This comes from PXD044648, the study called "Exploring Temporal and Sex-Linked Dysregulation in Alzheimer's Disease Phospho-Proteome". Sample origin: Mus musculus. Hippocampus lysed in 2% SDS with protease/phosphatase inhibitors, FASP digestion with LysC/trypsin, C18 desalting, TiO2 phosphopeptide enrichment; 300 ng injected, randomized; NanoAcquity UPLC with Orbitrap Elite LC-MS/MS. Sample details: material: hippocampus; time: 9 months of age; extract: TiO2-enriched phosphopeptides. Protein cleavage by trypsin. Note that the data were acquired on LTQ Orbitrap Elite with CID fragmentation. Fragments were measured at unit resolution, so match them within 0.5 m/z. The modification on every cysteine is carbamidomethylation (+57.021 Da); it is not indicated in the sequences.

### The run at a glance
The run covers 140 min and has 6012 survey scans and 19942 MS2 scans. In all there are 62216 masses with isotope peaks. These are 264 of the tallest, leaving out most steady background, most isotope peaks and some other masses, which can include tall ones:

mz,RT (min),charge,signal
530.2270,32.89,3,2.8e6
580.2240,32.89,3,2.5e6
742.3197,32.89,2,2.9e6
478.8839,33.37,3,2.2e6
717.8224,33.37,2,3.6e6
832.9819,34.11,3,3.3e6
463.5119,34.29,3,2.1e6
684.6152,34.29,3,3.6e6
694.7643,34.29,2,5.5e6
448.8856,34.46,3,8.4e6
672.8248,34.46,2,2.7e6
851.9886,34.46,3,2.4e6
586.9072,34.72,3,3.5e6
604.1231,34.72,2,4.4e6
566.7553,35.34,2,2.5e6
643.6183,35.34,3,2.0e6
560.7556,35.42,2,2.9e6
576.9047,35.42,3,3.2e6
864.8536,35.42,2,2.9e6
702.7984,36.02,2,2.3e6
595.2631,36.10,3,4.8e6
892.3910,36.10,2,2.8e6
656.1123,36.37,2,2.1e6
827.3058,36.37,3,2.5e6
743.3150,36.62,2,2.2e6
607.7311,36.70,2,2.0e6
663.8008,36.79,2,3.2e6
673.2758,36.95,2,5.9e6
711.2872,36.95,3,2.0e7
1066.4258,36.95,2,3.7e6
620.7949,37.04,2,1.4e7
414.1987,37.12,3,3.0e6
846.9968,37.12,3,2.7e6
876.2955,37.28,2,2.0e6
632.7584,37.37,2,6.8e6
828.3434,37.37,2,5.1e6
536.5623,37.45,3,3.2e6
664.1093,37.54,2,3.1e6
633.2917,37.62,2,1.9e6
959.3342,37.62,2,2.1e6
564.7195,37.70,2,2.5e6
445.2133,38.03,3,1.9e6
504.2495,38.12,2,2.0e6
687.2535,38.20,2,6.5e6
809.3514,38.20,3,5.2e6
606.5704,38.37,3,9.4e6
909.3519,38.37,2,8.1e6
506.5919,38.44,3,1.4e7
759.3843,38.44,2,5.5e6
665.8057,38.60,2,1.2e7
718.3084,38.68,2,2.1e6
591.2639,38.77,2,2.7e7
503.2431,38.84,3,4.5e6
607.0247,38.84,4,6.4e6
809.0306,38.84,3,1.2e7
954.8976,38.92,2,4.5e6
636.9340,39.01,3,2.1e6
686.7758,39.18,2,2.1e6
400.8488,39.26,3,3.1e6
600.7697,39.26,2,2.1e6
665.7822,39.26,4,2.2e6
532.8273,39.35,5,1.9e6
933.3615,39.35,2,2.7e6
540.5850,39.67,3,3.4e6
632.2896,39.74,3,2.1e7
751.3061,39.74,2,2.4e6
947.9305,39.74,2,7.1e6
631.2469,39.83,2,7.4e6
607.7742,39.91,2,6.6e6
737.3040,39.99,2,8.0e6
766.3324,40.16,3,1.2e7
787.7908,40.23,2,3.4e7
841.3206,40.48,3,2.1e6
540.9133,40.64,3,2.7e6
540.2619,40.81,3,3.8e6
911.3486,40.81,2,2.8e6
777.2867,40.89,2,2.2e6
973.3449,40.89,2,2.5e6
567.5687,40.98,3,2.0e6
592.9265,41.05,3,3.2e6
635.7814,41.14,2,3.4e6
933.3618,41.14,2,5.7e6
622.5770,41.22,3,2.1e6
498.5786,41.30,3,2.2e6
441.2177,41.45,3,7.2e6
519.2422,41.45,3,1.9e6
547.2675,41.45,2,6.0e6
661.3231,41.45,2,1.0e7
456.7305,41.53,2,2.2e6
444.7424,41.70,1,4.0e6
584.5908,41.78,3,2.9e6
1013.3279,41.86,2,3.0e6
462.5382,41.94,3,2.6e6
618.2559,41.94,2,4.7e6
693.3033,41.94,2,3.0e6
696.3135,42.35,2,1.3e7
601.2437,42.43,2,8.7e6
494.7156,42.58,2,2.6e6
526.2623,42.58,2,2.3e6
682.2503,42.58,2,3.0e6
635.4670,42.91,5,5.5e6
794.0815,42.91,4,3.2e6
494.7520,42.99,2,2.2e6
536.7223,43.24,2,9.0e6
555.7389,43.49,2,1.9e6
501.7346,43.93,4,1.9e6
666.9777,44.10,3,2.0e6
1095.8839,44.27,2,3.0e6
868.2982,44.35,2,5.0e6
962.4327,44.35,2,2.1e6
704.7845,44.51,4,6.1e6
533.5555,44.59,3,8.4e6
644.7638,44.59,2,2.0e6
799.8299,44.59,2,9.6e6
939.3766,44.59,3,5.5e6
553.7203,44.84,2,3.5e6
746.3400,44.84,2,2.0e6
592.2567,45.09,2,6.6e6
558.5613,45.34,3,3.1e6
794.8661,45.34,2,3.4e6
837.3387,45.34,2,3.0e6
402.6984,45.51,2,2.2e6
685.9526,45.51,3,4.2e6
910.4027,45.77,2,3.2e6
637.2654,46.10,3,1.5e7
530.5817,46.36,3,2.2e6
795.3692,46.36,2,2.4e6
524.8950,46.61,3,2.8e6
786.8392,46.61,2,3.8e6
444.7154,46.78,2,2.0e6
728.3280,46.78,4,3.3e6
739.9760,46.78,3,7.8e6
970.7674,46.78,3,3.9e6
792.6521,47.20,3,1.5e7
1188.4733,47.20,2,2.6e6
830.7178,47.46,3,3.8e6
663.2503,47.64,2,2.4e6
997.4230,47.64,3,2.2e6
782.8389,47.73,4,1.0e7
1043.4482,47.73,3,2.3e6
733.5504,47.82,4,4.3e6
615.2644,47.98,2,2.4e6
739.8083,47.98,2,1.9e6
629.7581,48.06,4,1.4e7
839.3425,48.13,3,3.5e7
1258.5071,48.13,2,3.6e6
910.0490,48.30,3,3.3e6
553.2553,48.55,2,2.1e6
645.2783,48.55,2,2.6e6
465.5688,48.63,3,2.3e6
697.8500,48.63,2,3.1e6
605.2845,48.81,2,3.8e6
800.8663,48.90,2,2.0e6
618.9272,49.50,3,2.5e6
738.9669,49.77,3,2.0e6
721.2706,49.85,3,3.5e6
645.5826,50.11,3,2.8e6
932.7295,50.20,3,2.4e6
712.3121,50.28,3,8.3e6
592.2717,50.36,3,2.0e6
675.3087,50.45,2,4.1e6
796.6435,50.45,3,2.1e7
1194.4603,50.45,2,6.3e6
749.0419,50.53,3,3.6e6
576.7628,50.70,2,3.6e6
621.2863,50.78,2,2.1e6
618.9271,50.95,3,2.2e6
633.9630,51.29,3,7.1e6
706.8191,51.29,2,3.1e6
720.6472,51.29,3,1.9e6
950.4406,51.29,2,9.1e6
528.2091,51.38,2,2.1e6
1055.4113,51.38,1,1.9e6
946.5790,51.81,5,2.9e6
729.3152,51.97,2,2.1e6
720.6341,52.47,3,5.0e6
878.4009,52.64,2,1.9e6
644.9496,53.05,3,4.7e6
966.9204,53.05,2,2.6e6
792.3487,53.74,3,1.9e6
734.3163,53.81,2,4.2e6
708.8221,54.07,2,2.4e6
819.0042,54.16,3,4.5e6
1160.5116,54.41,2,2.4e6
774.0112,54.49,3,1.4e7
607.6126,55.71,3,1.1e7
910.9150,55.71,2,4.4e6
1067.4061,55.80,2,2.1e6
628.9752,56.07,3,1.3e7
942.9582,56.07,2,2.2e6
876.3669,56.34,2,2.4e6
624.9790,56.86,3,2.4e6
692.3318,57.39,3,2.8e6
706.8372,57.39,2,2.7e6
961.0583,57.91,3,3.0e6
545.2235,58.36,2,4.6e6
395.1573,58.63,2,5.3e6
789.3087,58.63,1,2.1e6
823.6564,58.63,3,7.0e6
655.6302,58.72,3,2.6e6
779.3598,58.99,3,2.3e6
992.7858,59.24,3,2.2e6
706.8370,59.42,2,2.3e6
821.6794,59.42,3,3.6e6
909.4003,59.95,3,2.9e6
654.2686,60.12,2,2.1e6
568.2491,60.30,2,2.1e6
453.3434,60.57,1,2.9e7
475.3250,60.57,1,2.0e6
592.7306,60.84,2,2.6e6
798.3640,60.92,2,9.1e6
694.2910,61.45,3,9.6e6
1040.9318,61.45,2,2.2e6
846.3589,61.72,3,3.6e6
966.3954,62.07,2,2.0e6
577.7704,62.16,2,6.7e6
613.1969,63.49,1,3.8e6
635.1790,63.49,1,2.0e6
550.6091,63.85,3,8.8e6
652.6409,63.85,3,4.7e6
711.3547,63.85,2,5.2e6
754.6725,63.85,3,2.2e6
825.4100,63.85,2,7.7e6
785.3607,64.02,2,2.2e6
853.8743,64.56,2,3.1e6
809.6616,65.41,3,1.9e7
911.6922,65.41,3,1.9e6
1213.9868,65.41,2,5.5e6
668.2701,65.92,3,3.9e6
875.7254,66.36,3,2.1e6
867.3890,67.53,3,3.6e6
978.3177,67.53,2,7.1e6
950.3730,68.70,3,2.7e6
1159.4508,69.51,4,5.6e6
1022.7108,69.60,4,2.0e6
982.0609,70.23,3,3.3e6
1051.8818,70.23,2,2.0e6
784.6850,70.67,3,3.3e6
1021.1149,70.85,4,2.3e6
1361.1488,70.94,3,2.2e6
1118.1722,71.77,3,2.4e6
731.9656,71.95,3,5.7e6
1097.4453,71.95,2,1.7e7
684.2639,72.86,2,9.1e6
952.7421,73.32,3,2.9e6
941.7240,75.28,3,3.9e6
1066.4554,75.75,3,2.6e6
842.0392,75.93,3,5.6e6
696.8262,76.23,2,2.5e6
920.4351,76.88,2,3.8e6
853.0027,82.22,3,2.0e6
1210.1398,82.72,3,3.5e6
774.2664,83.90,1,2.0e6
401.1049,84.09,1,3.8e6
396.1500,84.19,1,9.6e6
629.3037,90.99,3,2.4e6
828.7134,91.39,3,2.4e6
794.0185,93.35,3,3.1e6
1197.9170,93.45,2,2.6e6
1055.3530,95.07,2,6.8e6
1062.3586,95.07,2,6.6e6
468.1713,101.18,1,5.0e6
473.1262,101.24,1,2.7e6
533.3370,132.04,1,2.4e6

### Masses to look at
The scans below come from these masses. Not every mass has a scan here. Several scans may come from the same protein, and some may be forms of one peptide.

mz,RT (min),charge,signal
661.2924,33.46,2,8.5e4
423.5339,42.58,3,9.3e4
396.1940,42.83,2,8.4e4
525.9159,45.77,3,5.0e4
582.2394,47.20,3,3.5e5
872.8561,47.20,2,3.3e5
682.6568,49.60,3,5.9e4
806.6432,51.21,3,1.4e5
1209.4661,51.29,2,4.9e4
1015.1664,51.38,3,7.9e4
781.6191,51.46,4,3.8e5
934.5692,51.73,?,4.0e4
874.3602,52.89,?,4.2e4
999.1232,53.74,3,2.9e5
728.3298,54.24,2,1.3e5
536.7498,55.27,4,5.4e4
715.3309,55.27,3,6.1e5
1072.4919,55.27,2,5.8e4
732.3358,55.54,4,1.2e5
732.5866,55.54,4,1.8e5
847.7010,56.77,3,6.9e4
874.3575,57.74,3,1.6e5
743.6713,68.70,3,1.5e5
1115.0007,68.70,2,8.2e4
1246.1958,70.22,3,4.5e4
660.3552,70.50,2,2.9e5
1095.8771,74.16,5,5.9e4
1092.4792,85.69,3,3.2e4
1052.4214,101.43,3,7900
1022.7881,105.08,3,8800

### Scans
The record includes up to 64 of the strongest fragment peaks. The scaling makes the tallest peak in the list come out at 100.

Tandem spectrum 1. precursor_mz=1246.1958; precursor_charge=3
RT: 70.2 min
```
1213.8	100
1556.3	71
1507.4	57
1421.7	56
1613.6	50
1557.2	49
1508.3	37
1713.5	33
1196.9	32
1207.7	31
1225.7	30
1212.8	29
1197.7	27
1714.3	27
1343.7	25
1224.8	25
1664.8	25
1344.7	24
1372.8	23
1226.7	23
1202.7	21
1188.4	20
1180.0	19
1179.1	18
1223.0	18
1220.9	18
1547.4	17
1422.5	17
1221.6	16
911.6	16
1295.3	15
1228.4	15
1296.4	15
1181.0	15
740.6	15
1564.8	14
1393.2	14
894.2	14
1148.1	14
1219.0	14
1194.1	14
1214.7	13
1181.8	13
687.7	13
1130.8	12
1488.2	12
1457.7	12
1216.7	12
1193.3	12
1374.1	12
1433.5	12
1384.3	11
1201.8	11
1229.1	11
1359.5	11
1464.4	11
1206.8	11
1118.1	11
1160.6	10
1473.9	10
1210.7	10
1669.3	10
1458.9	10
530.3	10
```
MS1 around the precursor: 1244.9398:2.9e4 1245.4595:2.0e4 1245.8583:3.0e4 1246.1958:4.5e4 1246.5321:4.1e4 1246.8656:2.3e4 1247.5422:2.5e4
Peak identities: y5 (530.3); y7 +PI (740.6); y9 +GN (911.6); y11 +S(+79.97)D (1193.3); y26^2 (1457.7); y28^2 +PT (1556.3); y29^2 +N (1613.6); b8 (894.2); y12-H3PO4 (1210.7); y29-H3PO4^2 (1564.8); y31-H3PO4^2 (1664.8); b25-H3PO4^2 (1393.2); y15 or y31^2 (1713.5); precursor-H3PO4^3 (1213.8)
Peptide matches: {"YM(+15.99)AENPTAGVVQ(+0.98)EEEEDNLEYDS(+79.97)DGNPIAPSKK": "very low", "YM(+15.99)AENPTAGVVQEEEEDN(+0.98)LEYDS(+79.97)DGNPIAPSKK": "very low", "YM(+15.99)AEN(+0.98)PTAGVVQEEEEDNLEYDS(+79.97)DGNPIAPSKK": "very low", "YM(+15.99)AENPTAGVVQEEEEDNLEYDS(+79.97)DGN(+0.98)PIAPSKK": "very low"}
From: ATP-dependent RNA helicase DDX42 (Ddx42, Q810A7)

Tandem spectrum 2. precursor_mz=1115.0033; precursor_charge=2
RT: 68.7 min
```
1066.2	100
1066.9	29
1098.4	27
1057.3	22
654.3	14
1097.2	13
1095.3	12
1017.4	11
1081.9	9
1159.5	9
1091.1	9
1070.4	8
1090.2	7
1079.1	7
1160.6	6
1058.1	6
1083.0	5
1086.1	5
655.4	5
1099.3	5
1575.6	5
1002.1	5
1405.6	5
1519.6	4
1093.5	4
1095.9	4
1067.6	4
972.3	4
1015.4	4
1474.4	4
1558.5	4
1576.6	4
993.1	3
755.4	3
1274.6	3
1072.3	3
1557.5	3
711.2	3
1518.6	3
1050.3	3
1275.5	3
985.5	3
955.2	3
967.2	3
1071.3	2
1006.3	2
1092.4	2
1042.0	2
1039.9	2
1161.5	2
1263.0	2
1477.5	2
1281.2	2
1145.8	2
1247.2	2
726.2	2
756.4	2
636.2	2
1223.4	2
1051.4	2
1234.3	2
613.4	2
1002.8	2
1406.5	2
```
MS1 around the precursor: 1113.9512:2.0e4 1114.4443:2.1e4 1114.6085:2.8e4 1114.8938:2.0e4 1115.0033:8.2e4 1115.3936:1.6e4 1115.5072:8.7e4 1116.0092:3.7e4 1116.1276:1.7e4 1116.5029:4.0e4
Peak identities: y6 (654.3); y7 +T (755.4); y9 +TE (985.5); y11 +SS (1159.5); y12 +D (1274.6); y13 +M (1405.6); y14 +I (1518.6); y19^2 (1015.4); b7 (711.2); b9 +IM (955.2); b10 +D (1070.4); b14 (1474.4); b15 +T (1575.6); y6-H2O (636.2); b7-H3PO4 (613.4); b8-H3PO4 (726.2); b10-H3PO4 (972.3); b15-H3PO4 (1477.5); b15-H2O (1557.5); b15-NH3 (1558.5); precursor-H3PO4^2 (1066.2); y6 isotope (655.4); b10 isotope (1071.3); y11 isotope (1160.6); y12 isotope (1275.5); y13 isotope (1406.5); b15 isotope (1576.6)
Peptide matches: {"KAGS(+79.97)DGDIMDSSTETPPISIK": "very high"}
From: Capping protein, Arp2/3 and myosin-I linker protein 2 (Carmil2, Q3V3V9)

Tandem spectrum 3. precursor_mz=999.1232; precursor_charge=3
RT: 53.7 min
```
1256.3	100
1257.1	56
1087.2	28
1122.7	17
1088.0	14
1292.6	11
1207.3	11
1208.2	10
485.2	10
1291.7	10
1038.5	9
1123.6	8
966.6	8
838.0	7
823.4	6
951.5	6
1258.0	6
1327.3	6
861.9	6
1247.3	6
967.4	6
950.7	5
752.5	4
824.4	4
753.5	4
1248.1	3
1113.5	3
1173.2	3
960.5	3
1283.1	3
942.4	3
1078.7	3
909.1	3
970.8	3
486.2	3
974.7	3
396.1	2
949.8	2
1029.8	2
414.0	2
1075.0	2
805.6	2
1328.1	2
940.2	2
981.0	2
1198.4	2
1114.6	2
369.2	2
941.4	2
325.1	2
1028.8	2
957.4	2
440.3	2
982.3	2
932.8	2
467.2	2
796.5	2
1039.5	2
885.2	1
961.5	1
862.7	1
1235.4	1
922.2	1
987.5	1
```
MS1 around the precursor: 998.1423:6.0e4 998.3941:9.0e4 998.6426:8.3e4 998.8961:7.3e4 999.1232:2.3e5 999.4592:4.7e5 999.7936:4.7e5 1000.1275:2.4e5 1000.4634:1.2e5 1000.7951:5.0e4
Peak identities: y16^2 (861.9); y20^2 (1038.5); y21^2 +P (1087.2); y22^2 +A (1122.7); y25^2 +PAV (1256.3); y26^2 +A (1291.7); y27^2 +A (1327.3); b5 (414.0); b6 +A (485.2); b9 +PAV (752.5); b10 +A (823.4); y22-H2O^2 (1113.5); b5-H2O (396.1); y25-H3PO4^2 or y24^2 (1207.3); b6 isotope (486.2); b10 isotope (824.4)
Peptide matches: {"AEAAAAPAVAPGPAQPGHVS(+79.97)PTPATTS(+79.97)PGEK": "moderate", "AEAAAAPAVAPGPAQPGHVS(+79.97)PTPATT(+79.97)SPGEK": "very low", "AEAAAAPAVAPGPAQPGHVS(+79.97)PTPAT(+79.97)TSPGEK": "very low"}
Too few site-determining ions to place the modification firmly.
From: Numb-like protein (Numbl, O08919), if the peptide is right

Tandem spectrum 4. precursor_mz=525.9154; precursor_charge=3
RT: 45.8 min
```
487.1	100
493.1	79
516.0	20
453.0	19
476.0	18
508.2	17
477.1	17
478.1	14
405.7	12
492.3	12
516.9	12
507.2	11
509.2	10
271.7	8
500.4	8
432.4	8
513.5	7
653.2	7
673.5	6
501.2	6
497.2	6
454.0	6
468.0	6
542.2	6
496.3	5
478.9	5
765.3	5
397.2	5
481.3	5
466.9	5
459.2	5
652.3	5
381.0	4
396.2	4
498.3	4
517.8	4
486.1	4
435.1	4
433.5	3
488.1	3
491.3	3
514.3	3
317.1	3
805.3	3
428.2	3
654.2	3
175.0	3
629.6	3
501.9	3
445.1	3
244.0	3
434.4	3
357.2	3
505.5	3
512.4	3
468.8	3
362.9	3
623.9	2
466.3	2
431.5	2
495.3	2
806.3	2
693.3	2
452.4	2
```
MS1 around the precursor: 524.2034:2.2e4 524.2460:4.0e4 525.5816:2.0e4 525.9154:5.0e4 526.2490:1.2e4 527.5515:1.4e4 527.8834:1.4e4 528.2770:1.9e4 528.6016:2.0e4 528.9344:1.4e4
Peak identities: y3 +AAR (317.1); y6 +PGA (542.2); y6^2 (271.7); y8^2 +TS(+79.97) (405.7); b7 (765.3); b9-H2O^2 (508.2); precursor-H3PO4^3 (493.1)
Peptide matches: {"GPRPDLETS(+79.97)PGAAAR as its M+1 isotope": "low"}
From: Capping protein, Arp2/3 and myosin-I linker protein 2 (Carmil2, Q3V3V9), if the peptide is right

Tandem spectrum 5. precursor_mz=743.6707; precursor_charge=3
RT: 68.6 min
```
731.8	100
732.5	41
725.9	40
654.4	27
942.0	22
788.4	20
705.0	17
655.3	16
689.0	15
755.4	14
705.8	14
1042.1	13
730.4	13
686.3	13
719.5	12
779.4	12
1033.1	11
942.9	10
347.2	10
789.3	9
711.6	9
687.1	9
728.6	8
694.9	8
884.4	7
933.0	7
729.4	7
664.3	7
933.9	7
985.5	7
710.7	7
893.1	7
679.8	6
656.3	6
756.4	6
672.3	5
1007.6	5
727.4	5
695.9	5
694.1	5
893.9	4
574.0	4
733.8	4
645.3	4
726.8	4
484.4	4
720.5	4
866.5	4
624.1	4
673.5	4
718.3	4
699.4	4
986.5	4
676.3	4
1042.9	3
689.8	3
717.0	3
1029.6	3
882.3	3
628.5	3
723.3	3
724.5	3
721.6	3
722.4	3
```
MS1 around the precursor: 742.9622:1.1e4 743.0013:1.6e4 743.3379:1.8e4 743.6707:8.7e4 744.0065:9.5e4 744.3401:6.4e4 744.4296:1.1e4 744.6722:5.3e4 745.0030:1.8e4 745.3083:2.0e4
Peak identities: y3 +SIK (347.2); y6 +PPI (654.4); y7 +T (755.4); y8 +E (884.4); b15^2 (788.4); b18^2 +PPI (942.0); y8-H2O (866.5); b12-H3PO4^2 (574.0); b14-H3PO4^2 (689.0); b15-H2O^2 (779.4); b18-H3PO4^2 (893.1); b20-H2O^2 (1033.1); b20^2 or y20-H2O^2 (1042.1); y7 isotope (756.4)
Peptide matches: {"KAGSDGDIMDS(+79.97)STETPPISIK": "low", "KAGSDGDIMDSS(+79.97)TETPPISIK": "very low", "KAGS(+79.97)DGDIMDSSTETPPISIK": "very low", "KAGSDGDIMDSST(+79.97)ETPPISIK": "very low"}
Too few site-determining ions to place the modification firmly.
From: Capping protein, Arp2/3 and myosin-I linker protein 2 (Carmil2, Q3V3V9)

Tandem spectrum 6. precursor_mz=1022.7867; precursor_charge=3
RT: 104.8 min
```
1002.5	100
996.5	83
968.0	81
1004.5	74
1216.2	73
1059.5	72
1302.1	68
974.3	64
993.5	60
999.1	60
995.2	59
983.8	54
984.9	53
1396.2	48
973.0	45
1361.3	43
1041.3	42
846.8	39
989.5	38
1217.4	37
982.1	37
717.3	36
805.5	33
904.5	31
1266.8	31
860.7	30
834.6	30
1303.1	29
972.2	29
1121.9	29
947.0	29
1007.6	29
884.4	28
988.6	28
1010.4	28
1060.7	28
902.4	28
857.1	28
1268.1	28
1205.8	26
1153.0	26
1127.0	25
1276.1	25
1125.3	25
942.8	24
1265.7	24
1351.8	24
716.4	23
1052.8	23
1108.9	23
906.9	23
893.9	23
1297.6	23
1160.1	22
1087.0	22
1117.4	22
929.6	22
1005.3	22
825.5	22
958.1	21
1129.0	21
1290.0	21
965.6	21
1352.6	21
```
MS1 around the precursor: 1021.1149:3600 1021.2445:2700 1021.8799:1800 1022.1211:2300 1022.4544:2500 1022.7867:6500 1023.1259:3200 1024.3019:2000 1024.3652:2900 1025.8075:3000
Peak identities: -
Peptide matches: none found

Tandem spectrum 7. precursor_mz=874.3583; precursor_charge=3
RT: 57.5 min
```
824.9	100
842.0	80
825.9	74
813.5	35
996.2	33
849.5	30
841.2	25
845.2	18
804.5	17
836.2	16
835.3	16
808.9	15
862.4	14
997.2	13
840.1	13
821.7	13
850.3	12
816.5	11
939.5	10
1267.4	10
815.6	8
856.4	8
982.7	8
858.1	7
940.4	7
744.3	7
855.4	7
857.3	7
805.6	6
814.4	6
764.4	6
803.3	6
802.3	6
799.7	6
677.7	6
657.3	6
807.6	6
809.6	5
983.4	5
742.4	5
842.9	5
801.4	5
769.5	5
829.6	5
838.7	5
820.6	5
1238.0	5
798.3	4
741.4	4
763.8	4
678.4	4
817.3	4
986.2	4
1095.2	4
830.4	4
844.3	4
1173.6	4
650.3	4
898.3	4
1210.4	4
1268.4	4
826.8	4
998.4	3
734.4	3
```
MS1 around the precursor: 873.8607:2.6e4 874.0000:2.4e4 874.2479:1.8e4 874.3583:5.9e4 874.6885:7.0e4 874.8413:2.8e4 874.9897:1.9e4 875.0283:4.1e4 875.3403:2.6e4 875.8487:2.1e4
Peak identities: y6 (840.1); y8 +GV (996.2); y9 +V (1095.2); y10 +D (1210.4); y11 +G (1267.4); y17^2 (939.5); b6 (657.3); b7 +S (744.3); b16^2 (813.5); y8-H3PO4 (898.3); b16-H2O^2 (804.5); y8 isotope (997.2)
Peptide matches: {"KEEQAASPVAEDVGDVGVS(+79.97)S(+79.97)DDEK": "very high"}
From: Phosphatidate phosphatase LPIN2 (Lpin2, Q99PI5)

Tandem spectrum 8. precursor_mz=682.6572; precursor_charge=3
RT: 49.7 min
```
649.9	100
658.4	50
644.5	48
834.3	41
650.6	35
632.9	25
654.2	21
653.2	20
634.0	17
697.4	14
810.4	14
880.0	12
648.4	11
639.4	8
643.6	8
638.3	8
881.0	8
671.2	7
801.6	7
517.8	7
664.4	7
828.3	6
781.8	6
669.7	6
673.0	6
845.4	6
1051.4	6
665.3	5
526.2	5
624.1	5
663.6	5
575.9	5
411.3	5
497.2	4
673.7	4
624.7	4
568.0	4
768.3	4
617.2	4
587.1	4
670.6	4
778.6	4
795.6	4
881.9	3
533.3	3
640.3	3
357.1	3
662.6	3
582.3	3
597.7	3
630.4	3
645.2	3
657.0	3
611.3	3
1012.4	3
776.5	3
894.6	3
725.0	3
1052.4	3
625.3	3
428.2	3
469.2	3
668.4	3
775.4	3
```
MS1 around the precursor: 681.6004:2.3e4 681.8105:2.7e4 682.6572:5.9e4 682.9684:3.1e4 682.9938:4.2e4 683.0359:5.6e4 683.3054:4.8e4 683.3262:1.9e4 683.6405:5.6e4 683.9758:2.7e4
Peak identities: y3 +PLK (357.1); y4 +A (428.2); y7 +PGA (653.2); y8 +D (768.3); y10 +ED (1012.4); y14^2 (775.4); b4 (497.2); b5 +Q (625.3); b11^2 (697.4); b9-H3PO4^2 (533.3); b11-H3PO4^2 (648.4); precursor-H3PO4^3 (649.9)
Peptide matches: {"RKPDQT(+79.97)LDEDDPGAAPLK": "very high"}
From: Basigin (Bsg, P18572)

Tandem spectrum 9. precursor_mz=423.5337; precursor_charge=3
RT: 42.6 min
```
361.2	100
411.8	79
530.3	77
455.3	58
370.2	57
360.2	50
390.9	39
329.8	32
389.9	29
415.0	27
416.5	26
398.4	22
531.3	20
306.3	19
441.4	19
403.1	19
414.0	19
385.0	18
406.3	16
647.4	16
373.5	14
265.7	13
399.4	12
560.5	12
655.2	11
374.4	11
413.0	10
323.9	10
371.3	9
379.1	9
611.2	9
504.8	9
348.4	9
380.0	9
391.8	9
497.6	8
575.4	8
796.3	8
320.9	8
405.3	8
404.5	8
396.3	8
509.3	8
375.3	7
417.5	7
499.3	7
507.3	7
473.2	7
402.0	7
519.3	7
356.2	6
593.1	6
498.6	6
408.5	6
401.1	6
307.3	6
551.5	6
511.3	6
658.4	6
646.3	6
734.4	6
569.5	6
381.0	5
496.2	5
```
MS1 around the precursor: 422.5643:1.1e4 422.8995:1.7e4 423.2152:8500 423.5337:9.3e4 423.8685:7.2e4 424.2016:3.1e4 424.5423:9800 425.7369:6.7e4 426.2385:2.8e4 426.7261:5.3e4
Peak identities: y3 +VNK (360.2); y4 +I (473.2); y5 +G (530.3); y5^2 (265.7); y6 +Q (658.4); y6^2 (329.8); b6 (611.2); b6^2 (306.3); b7^2 +Q (370.2); b8 +G (796.3); b10^2 +IV (504.8); b7-H2O^2 (361.2); b9-H3PO4^2 (406.3); b9^2 or y4-H2O (455.3); precursor-H3PO4^3 (390.9); y5 isotope (531.3)
Peptide matches: {"TGSS(+79.97)PTQGIVNK": "low", "TGS(+79.97)SPTQGIVNK": "very low", "T(+79.97)GSSPTQGIVNK": "very low"}
Too few site-determining ions to place the modification firmly.
From: C-Jun-amino-terminal kinase-interacting protein 3 (Mapk8ip3, Q9ESN9)

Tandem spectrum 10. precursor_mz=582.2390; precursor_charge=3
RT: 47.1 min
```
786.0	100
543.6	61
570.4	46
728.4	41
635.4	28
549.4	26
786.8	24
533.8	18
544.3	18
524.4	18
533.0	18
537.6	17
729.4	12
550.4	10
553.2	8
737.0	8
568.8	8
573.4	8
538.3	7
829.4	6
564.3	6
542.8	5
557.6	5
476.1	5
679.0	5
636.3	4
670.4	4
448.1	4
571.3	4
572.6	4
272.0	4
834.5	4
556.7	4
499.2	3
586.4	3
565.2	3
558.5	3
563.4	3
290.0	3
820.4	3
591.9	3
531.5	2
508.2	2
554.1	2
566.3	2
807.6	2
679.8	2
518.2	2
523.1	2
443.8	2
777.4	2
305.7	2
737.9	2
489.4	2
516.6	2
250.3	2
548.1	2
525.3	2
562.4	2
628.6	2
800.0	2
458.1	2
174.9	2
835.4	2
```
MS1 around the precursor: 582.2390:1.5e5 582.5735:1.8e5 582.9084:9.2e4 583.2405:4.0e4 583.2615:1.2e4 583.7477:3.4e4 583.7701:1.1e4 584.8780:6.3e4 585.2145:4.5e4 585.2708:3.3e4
Peak identities: y7^2 (443.8); y8^2 +E (508.2); y9^2 +S(+79.97) (591.9); y10^2 +S (635.4); y11^2 +W (728.4); y12^2 +D (786.0); y12^3 (524.4); y13^2 +S (829.4); y13^3 (553.2); b3 +SSD (290.0); b4 +W (476.1); b5 +S (563.4); y9-H3PO4^2 (542.8); y10-H3PO4^2 (586.4); y12-H3PO4^2 (737.0)
Peptide matches: {"SSDWSS(+79.97)EEEEPVRK": "high"}
From: Atlastin-1 (Atl1, Q8BH66)

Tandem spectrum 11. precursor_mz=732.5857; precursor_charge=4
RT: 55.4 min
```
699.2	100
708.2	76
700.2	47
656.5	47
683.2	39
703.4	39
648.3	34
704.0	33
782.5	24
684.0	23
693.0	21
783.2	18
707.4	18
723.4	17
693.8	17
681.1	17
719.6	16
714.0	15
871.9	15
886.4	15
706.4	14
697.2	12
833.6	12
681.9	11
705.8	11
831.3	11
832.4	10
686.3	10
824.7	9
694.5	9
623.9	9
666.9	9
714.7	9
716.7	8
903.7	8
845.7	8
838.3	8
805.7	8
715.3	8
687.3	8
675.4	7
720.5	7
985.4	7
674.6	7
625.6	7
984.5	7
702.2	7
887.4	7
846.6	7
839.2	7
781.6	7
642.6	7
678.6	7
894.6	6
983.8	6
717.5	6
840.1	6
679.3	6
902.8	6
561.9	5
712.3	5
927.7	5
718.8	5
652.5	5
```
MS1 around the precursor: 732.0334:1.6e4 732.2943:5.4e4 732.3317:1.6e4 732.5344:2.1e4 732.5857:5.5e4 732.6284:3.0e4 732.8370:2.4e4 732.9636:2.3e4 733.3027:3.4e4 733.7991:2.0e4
Peak identities: y7 (723.4); y8 +Y (886.4); y9 +V (985.4); y13^2 (703.4); b6 (679.3); b15-H3PO4^2 (712.3); precursor-H3PO4^4 (708.2); y8 isotope (887.4)
Peptide matches: {"ANKTS(+79.97)PTSGEGTRPGGIIHVYGDDSSDK as its M+1 isotope": "low", "ANKTSPTS(+79.97)GEGTRPGGIIHVYGDDSSDK as its M+1 isotope": "very low", "ANKT(+79.97)SPTSGEGTRPGGIIHVYGDDSSDK as its M+1 isotope": "very low", "ANKTSPT(+79.97)SGEGTRPGGIIHVYGDDSSDK as its M+1 isotope": "very low"}
Too few site-determining ions to place the modification firmly.
From: C-Jun-amino-terminal kinase-interacting protein 3 (Mapk8ip3, Q9ESN9)

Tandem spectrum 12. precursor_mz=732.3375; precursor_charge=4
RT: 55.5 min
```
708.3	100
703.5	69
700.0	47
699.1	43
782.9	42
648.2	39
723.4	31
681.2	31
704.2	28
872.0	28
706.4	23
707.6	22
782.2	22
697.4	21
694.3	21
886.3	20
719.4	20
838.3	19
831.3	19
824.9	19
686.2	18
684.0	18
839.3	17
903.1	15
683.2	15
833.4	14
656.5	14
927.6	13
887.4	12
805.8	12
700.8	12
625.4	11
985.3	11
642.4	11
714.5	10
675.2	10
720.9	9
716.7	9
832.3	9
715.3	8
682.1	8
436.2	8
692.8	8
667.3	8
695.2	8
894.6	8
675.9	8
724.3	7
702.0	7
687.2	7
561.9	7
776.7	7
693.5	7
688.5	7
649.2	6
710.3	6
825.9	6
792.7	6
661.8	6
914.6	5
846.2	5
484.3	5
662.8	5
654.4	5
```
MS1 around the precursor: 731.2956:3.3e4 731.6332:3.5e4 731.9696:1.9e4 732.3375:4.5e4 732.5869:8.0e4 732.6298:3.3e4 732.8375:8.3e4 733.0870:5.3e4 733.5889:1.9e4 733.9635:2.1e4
Peak identities: y4 (436.2); y7 +GDD (723.4); y8 +Y (886.3); y9 +V (985.3); y13^2 (703.5); b18^2 (903.1); b20^3 +HV (681.2); b5-H3PO4 (484.3); b14-H3PO4^2 (684.0); b19^3 or y6-H2O (648.2); precursor-H3PO4^4 (708.3); y7 isotope (724.3); y8 isotope (887.4)
Peptide matches: {"ANKTS(+79.97)PTSGEGTRPGGIIHVYGDDSSDK": "moderate", "ANKTSPTS(+79.97)GEGTRPGGIIHVYGDDSSDK": "very low", "ANKT(+79.97)SPTSGEGTRPGGIIHVYGDDSSDK": "very low", "ANKTSPT(+79.97)SGEGTRPGGIIHVYGDDSSDK": "very low"}
Too few site-determining ions to place the modification firmly.
From: C-Jun-amino-terminal kinase-interacting protein 3 (Mapk8ip3, Q9ESN9)

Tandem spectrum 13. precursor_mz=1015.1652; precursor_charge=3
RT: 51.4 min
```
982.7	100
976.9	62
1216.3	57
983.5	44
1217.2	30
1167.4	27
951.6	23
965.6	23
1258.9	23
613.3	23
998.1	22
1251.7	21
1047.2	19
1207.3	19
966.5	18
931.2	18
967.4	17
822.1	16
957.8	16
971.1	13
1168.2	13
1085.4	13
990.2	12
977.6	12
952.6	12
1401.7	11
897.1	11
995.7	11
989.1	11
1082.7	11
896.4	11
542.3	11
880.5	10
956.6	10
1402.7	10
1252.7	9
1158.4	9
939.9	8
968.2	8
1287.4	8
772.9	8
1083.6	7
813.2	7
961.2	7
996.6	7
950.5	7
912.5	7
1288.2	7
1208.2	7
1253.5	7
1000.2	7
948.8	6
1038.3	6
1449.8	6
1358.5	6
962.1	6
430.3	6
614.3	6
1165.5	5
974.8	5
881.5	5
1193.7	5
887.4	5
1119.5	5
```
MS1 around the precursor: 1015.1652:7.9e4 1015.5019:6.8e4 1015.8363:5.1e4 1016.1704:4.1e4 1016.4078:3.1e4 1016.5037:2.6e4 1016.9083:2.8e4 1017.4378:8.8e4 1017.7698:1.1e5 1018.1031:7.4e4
Peak identities: y4 (430.3); y9 (887.4); y11 +PT (1085.4); y16^2 (822.1); y21^2 (1047.2); y22^2 +A (1082.7); y25^2 +PAV (1216.3); y26^2 +A (1251.7); y27^2 +A (1287.4); y29^2 +AA (1358.5); b6 (542.3); b7 +A (613.3); b10 +PAV (880.5); b11 +A (951.6); b16 (1401.7); b20^2 (896.4); y18-H2O^2 (912.5); y25-H2O^2 (1207.3); b21-H3PO4^2 (931.2); b21-H2O^2 (971.1); b28-H3PO4^2 (1258.9); y16-H3PO4^2 or y24-H2O^3 (772.9); y25-H3PO4^2 or y24^2 (1167.4); precursor-H3PO4^3 (982.7); b7 isotope (614.3); b10 isotope (881.5); b11 isotope (952.6); b16 isotope (1402.7)
Peptide matches: {"KAEAAAAPAVAPGPAQPGHVS(+79.97)PTPATTSPGEK": "low", "KAEAAAAPAVAPGPAQPGHVSPTPATTS(+79.97)PGEK": "very low", "KAEAAAAPAVAPGPAQPGHVSPT(+79.97)PATTSPGEK": "very low"}
Too few site-determining ions to place the modification firmly.
From: Numb-like protein (Numbl, O08919), if the peptide is right

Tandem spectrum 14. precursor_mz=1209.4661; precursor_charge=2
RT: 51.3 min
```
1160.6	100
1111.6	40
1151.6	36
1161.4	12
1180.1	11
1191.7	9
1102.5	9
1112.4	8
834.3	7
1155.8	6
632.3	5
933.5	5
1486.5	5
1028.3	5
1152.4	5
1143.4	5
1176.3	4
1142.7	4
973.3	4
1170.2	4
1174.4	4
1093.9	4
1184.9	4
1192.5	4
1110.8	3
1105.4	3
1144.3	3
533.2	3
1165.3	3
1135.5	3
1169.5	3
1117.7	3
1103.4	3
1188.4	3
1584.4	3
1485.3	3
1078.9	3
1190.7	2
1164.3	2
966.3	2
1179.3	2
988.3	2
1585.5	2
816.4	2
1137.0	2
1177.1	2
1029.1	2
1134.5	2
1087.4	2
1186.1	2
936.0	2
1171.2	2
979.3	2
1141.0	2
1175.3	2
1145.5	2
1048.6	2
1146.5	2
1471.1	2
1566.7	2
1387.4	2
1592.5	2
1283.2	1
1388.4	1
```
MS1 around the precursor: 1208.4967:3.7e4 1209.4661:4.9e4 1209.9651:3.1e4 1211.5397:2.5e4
Peak identities: y5 (533.2); y6 +V (632.3); y8 +SD (834.3); y9 +V (933.5); y10 +D (1048.6); y11 +S (1135.5); b13 (1485.3); b14 +V (1584.4); b13-H3PO4 (1387.4); b19-H3PO4^2 (973.3); precursor-H3PO4^2 (1160.6); b13-H3PO4 isotope (1388.4); b14 isotope (1585.5)
Peptide matches: {"SCDNAS(+79.97)AKS(+79.97)SDSDVSDVSAISR": "very low", "SCDNAS(+79.97)AKSS(+79.97)DSDVSDVSAISR": "very low", "SCDNAS(+79.97)AKSSDS(+79.97)DVSDVSAISR": "very low", "S(+79.97)CDNASAKS(+79.97)SDSDVSDVSAISR": "very low"}
Too few site-determining ions to place the modification firmly.
From: Regulating synaptic membrane exocytosis protein 1 (Rims1, Q99NE5), if the peptide is right

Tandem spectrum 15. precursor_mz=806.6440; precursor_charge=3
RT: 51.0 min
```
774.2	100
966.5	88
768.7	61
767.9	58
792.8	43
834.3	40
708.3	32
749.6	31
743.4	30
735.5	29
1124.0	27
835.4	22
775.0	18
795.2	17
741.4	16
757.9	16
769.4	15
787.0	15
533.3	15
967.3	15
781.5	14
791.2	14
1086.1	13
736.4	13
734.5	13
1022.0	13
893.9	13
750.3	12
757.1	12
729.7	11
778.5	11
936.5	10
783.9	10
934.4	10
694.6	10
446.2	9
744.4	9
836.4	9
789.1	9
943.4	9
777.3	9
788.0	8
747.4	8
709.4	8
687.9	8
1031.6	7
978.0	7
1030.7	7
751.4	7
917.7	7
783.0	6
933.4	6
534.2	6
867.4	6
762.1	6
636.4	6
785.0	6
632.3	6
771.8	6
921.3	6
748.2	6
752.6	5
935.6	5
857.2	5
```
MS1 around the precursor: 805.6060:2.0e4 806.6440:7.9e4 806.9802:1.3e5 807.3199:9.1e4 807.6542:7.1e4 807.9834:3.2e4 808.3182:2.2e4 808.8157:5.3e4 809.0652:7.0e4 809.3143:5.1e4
Peak identities: y4 (446.2); y5 +S (533.3); y6 +V (632.3); y7 +D (747.4); y8 +S (834.3); y9 +V (933.4); y20^2 (1086.1); b13^2 (743.4); b14^2 +V (792.8); b16^2 +SD (893.9); b17^2 +V (943.4); y10-NH3 (1031.6); y15-H3PO4^2 (767.9); b13-H2O^2 (734.5); b14-H2O^2 (783.9); b17-H2O^2 (934.4); precursor-H3PO4^3 (774.2); y5 isotope (534.2); y8 isotope (835.4)
Peptide matches: {"SCDNAS(+79.97)AKSS(+79.97)DSDVSDVSAISR": "very low", "S(+79.97)CDNASAKSS(+79.97)DSDVSDVSAISR": "very low", "SCDNAS(+79.97)AKSSDS(+79.97)DVSDVSAISR": "very low", "SCDNAS(+79.97)AKS(+79.97)SDSDVSDVSAISR": "very low"}
Too few site-determining ions to place the modification firmly.
From: Regulating synaptic membrane exocytosis protein 1 (Rims1, Q99NE5), if the peptide is right

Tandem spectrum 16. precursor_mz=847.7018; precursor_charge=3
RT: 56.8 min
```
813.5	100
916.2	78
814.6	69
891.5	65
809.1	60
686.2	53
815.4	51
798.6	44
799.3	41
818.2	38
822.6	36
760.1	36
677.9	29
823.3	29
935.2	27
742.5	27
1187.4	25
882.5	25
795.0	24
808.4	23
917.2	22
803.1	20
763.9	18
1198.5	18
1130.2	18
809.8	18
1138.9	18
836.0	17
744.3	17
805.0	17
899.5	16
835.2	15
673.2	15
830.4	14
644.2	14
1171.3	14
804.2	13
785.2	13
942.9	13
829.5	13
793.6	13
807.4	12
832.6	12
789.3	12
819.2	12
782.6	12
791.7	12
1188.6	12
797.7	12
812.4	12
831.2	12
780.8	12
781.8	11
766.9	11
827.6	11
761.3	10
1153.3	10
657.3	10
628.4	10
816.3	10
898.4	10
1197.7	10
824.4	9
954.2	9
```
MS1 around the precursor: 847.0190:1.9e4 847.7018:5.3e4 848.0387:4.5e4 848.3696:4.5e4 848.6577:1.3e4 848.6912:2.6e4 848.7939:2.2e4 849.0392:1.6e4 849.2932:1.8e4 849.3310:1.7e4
Compared with scan 7, the neutral mass is about 79.97 Da lighter. Shared peaks include that scan's b6, b7 and b16^2. Moved by the same mass, divided by the ion's charge: scan 7's y6 to 760.1, y8 to 916.2, y10 to 1130.2, y11 to 1187.4, y17^2 to 899.5.
Peak identities: y5 (673.2); y6 +S (760.1); y8 +GV (916.2); y10 +DV (1130.2); y11 +G (1187.4); y17^2 (899.5); y18^2 +S (942.9); b6 (657.3); b7 +S (744.3); b12^2 (628.4); b13^2 +V (677.9); b15^2 +GD (763.9); b16^2 +V (813.5); b18^2 +GV (891.5); b19^2 +S (935.2); y8-H3PO4 (818.2); b8-H2O (823.3); y8-H3PO4 isotope (819.2); b8-H2O isotope (824.4)
Peptide matches: {"KEEQAASPVAEDVGDVGVSS(+79.97)DDEK": "moderate", "KEEQAASPVAEDVGDVGVS(+79.97)SDDEK": "very low"}
Too few site-determining ions to place the modification firmly.
From: Phosphatidate phosphatase LPIN2 (Lpin2, Q99PI5)

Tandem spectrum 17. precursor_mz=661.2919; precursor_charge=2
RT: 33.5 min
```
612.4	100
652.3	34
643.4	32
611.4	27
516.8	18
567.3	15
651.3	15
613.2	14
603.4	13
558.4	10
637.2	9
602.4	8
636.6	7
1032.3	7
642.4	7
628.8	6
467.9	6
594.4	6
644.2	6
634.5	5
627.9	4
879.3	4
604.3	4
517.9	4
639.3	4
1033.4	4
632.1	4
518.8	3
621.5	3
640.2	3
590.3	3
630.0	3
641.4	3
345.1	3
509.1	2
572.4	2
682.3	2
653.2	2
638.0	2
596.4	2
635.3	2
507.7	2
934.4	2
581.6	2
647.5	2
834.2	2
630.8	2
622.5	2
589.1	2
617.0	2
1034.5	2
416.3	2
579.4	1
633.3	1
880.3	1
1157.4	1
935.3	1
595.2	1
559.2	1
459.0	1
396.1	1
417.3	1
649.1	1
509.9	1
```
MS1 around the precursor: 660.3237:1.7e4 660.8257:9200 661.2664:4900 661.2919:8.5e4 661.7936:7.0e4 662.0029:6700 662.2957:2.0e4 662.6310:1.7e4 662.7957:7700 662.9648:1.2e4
Peak identities: y3 +PTK (345.1); y10 (1032.3); y10^2 (516.8); y11^2 +T (567.3); b7 (682.3); y11-H2O^2 (558.4); b10-H3PO4 (879.3); precursor-H3PO4^2 (612.4); precursor-H2O^2 (652.3); b10-H3PO4 isotope (880.3); y10 isotope (1033.4)
Peptide matches: {"TSTPTGHGAS(+79.97)PTK": "very high"}
From: Diacylglycerol lipase-alpha (Dagla, Q6WQJ1)

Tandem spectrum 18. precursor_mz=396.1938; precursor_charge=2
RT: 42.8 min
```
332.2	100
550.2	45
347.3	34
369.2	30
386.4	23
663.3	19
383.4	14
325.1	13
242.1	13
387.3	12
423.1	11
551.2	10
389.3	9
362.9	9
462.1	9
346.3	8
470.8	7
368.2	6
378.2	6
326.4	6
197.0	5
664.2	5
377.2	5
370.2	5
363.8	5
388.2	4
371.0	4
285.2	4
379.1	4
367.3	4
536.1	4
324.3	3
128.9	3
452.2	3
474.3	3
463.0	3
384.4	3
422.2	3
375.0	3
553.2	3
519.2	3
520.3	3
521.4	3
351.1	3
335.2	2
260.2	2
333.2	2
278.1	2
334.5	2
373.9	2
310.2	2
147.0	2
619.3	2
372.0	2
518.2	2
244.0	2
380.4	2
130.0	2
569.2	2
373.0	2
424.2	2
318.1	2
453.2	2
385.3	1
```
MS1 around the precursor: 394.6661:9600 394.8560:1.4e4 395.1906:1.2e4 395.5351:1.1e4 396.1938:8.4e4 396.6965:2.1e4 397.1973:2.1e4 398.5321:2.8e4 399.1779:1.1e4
Peak identities: y3 +PPR (369.2); y4 +T(+79.97) (550.2); y5 +I (663.3); y5^2 (332.2); b2 +GA (128.9); b3 +I (242.1); b4 +T(+79.97) (423.1); y3-H2O (351.1); y4-H3PO4 (452.2); b4-H3PO4 (325.1); b5-H3PO4 (422.2); b6-H3PO4 (519.2); precursor-H3PO4^2 (347.3); y3 isotope (370.2); b4 isotope (424.2); y4 isotope (551.2); y5 isotope (664.2)
Peptide matches: {"GAIT(+79.97)PPR": "very high"}
From: Diacylglycerol kinase beta (Dgkb, Q6NS52)

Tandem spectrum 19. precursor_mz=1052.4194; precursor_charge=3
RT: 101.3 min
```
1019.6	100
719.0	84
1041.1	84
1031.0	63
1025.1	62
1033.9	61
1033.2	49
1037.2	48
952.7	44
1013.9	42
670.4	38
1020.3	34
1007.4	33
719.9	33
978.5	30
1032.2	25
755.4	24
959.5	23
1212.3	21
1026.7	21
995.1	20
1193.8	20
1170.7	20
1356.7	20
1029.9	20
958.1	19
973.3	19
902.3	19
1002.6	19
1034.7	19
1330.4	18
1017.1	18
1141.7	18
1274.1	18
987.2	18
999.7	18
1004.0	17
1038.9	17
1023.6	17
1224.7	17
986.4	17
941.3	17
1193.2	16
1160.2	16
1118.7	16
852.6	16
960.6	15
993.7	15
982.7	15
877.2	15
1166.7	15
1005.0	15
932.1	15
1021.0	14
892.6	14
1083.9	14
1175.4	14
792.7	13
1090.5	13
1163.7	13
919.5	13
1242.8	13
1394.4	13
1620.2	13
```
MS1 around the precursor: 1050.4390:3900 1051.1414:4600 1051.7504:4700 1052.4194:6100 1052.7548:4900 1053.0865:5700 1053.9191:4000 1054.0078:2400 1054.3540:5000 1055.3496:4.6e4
Peak identities: y25^2 (1330.4); y26^2 +Q (1394.4); b6 (670.4); b9 +TDS (973.3); b17^2 (902.3); precursor-H3PO4^3 (1019.6)
Peptide matches: {"S(+79.97)ISQSSTDSYSSAASYTDSSDDETSPRDK as its M+1 isotope": "very low", "SIS(+79.97)QSSTDSYSSAASYTDSSDDETSPRDK as its M+1 isotope": "very low", "SISQS(+79.97)STDSYSSAASYTDSSDDETSPRDK as its M+1 isotope": "very low", "SISQSS(+79.97)TDSYSSAASYTDSSDDETSPRDK as its M+1 isotope": "very low"}
Too few site-determining ions to place the modification firmly.
From: Putative adenosylhomocysteinase 3 (Ahcyl2, Q68FL4), if the peptide is right

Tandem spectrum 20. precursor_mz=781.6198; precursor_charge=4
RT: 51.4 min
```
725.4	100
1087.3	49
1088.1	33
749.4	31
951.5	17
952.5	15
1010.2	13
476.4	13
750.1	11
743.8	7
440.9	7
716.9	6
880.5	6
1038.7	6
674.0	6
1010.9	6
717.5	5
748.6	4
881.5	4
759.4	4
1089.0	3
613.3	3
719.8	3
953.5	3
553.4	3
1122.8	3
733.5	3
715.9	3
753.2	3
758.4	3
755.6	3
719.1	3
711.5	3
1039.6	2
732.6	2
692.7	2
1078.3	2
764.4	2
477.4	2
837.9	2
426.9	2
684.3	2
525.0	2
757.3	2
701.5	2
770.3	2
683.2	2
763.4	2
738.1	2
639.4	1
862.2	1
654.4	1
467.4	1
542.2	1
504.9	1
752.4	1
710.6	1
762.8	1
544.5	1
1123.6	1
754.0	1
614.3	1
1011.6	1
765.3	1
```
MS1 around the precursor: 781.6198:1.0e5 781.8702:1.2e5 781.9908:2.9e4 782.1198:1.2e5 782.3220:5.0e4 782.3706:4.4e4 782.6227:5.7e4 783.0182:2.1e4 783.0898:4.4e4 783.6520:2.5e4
Peak identities: y19^2 (1010.2); y21^2 +PG (1087.3); y21^3 (725.4); b7 (613.3); b10 +PAV (880.5); b10^2 (440.9); b11 +A (951.5); b11^2 (476.4); b13^2 +PG (553.4); b17^2 (750.1); b7 isotope (614.3); b10 isotope (881.5)
Peptide matches: {"KAEAAAAPAVAPGPAQPGHVS(+79.97)PTPATTS(+79.97)PGEK": "low", "KAEAAAAPAVAPGPAQPGHVS(+79.97)PT(+79.97)PATTSPGEK": "very low", "KAEAAAAPAVAPGPAQPGHVSPT(+79.97)PATTS(+79.97)PGEK": "very low", "KAEAAAAPAVAPGPAQPGHVS(+79.97)PTPATT(+79.97)SPGEK": "very low"}
Too few site-determining ions to place the modification firmly.
From: Numb-like protein (Numbl, O08919), if the peptide is right

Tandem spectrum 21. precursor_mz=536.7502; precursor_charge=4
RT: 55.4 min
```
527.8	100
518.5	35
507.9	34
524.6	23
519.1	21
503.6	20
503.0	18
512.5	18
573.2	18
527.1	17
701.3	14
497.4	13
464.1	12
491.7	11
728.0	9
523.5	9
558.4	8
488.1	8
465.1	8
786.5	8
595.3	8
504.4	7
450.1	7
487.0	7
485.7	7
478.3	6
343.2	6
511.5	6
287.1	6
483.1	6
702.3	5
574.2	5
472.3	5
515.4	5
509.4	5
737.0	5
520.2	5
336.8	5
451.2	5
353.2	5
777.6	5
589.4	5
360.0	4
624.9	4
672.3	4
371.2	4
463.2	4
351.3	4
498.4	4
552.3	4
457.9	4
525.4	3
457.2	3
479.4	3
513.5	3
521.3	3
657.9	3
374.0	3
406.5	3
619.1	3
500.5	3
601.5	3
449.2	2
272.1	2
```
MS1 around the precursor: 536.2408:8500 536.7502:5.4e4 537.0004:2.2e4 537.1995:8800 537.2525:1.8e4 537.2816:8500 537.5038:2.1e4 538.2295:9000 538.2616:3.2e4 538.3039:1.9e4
Peak identities: y2 +PR (272.1); y3 +A (343.2); y4 +E (472.3); y5 +T (573.2); y6 +V (672.3); b14^3 (491.7); b15^3 +V (524.6); b16^3 +T (558.4); b10-H3PO4^2 (503.0); b14-H2O^2 (728.0); precursor-H3PO4^4 (512.5); y5 isotope (574.2)
Peptide matches: {"HRDGGEALVS(+79.97)PDGTVTEAPR": "high"}
From: Putative adenosylhomocysteinase 3 (Ahcyl2, Q68FL4)

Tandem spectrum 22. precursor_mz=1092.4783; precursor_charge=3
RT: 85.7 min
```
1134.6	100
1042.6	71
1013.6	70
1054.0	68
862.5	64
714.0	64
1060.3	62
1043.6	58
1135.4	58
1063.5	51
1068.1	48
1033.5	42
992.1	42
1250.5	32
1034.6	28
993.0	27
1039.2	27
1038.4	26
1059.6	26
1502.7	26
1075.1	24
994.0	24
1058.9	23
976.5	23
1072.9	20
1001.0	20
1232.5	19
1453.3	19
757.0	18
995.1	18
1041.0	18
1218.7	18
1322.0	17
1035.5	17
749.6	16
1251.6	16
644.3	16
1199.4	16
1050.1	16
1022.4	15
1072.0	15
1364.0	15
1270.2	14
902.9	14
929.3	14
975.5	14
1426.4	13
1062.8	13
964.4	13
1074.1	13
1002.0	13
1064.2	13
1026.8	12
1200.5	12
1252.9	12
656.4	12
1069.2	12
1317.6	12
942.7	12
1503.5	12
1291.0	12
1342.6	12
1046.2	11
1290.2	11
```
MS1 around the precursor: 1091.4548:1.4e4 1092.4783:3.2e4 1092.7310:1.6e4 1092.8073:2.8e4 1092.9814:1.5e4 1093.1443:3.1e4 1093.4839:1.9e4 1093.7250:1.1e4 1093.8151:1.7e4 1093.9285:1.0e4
Peak identities: y6 (644.3); y20^2 (1013.6); y24^2 (1218.7); y26^2 +GS (1291.0); y27^2 +F (1364.0); b12 (1250.5); b29^2 (1453.3); y14-H3PO4 (1342.6); precursor-H3PO4^3 (1060.3); b12 isotope (1251.6)
Peptide matches: {"SGAWFFGSGPQQPSQDGTLS(+79.97)DTATGAGSEVPR": "very low", "SGAWFFGSGPQQPS(+79.97)QDGTLSDTATGAGSEVPR": "very low", "SGAWFFGSGPQQPSQDGT(+79.97)LSDTATGAGSEVPR": "very low", "SGAWFFGSGPQQPSQDGTLSDTAT(+79.97)GAGSEVPR": "very low"}
Too few site-determining ions to place the modification firmly.
From: Regulating synaptic membrane exocytosis protein 1 (Rims1, Q99NE5), if the peptide is right

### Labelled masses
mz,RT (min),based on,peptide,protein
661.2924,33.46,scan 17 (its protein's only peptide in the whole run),TSTPTGHGAS(+79.97)PTK,Dagla (rests on one peptide)
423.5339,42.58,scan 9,TGSS(+79.97)PTQGIVNK (site uncertain),Mapk8ip3
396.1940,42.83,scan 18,GAIT(+79.97)PPR,Dgkb
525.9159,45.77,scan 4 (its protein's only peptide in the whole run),GPRPDLETS(+79.97)PGAAAR as its M+1 isotope (only a guess),"Carmil2, if the peptide is right (rests on one peptide)"
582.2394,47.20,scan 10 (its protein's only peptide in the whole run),SSDWSS(+79.97)EEEEPVRK,Atl1 (rests on one peptide)
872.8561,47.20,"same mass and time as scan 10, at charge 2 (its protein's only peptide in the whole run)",SSDWSS(+79.97)EEEEPVRK,Atl1 (rests on one peptide)
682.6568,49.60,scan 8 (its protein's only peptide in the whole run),RKPDQT(+79.97)LDEDDPGAAPLK,Bsg (rests on one peptide)
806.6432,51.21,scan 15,SCDNAS(+79.97)AKSS(+79.97)DSDVSDVSAISR (only a guess),"Rims1, if the peptide is right"
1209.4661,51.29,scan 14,SCDNAS(+79.97)AKS(+79.97)SDSDVSDVSAISR (only a guess),"Rims1, if the peptide is right"
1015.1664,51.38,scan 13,KAEAAAAPAVAPGPAQPGHVS(+79.97)PTPATTSPGEK (only a guess),"Numbl, if the peptide is right"
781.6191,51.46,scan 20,KAEAAAAPAVAPGPAQPGHVS(+79.97)PTPATTS(+79.97)PGEK (only a guess),"Numbl, if the peptide is right"
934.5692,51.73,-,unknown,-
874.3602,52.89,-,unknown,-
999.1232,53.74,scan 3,AEAAAAPAVAPGPAQPGHVS(+79.97)PTPATTS(+79.97)PGEK (uncertain),"Numbl, if the peptide is right"
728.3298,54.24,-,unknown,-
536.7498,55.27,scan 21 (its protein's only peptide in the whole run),HRDGGEALVS(+79.97)PDGTVTEAPR,Ahcyl2 (rests on one peptide)
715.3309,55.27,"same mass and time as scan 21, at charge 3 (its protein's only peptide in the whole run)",HRDGGEALVS(+79.97)PDGTVTEAPR,Ahcyl2 (rests on one peptide)
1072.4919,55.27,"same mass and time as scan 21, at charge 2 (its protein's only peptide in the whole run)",HRDGGEALVS(+79.97)PDGTVTEAPR,Ahcyl2 (rests on one peptide)
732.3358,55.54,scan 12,ANKTS(+79.97)PTSGEGTRPGGIIHVYGDDSSDK (site uncertain),Mapk8ip3
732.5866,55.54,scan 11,ANKTS(+79.97)PTSGEGTRPGGIIHVYGDDSSDK as its M+1 isotope (site uncertain),Mapk8ip3
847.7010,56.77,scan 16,KEEQAASPVAEDVGDVGVSS(+79.97)DDEK (site uncertain),Lpin2
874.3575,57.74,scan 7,KEEQAASPVAEDVGDVGVS(+79.97)S(+79.97)DDEK,Lpin2
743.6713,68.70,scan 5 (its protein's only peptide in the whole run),KAGSDGDIMDS(+79.97)STETPPISIK (site uncertain),Carmil2 (rests on one peptide)
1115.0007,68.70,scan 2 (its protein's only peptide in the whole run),KAGS(+79.97)DGDIMDSSTETPPISIK,Carmil2 (rests on one peptide)
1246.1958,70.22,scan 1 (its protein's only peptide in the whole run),YM(+15.99)AENPTAGVVQ(+0.98)EEEEDNLEYDS(+79.97)DGNPIAPSKK (uncertain),Ddx42 (rests on one peptide)
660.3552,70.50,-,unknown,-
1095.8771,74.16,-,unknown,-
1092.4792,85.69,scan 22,SGAWFFGSGPQQPSQDGTLS(+79.97)DTATGAGSEVPR (only a guess),"Rims1, if the peptide is right"
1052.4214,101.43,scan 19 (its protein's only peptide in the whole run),S(+79.97)ISQSSTDSYSSAASYTDSSDDETSPRDK as its M+1 isotope (only a guess),"Ahcyl2, if the peptide is right (rests on one peptide)"
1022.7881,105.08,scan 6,unknown,-

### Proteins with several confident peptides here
- Scans 9, 11 and 12: 2 peptides of C-Jun-amino-terminal kinase-interacting protein 3 (Mapk8ip3, Q9ESN9). These scans cover residues 363-374 and 1188-1215 of its 1337 residues.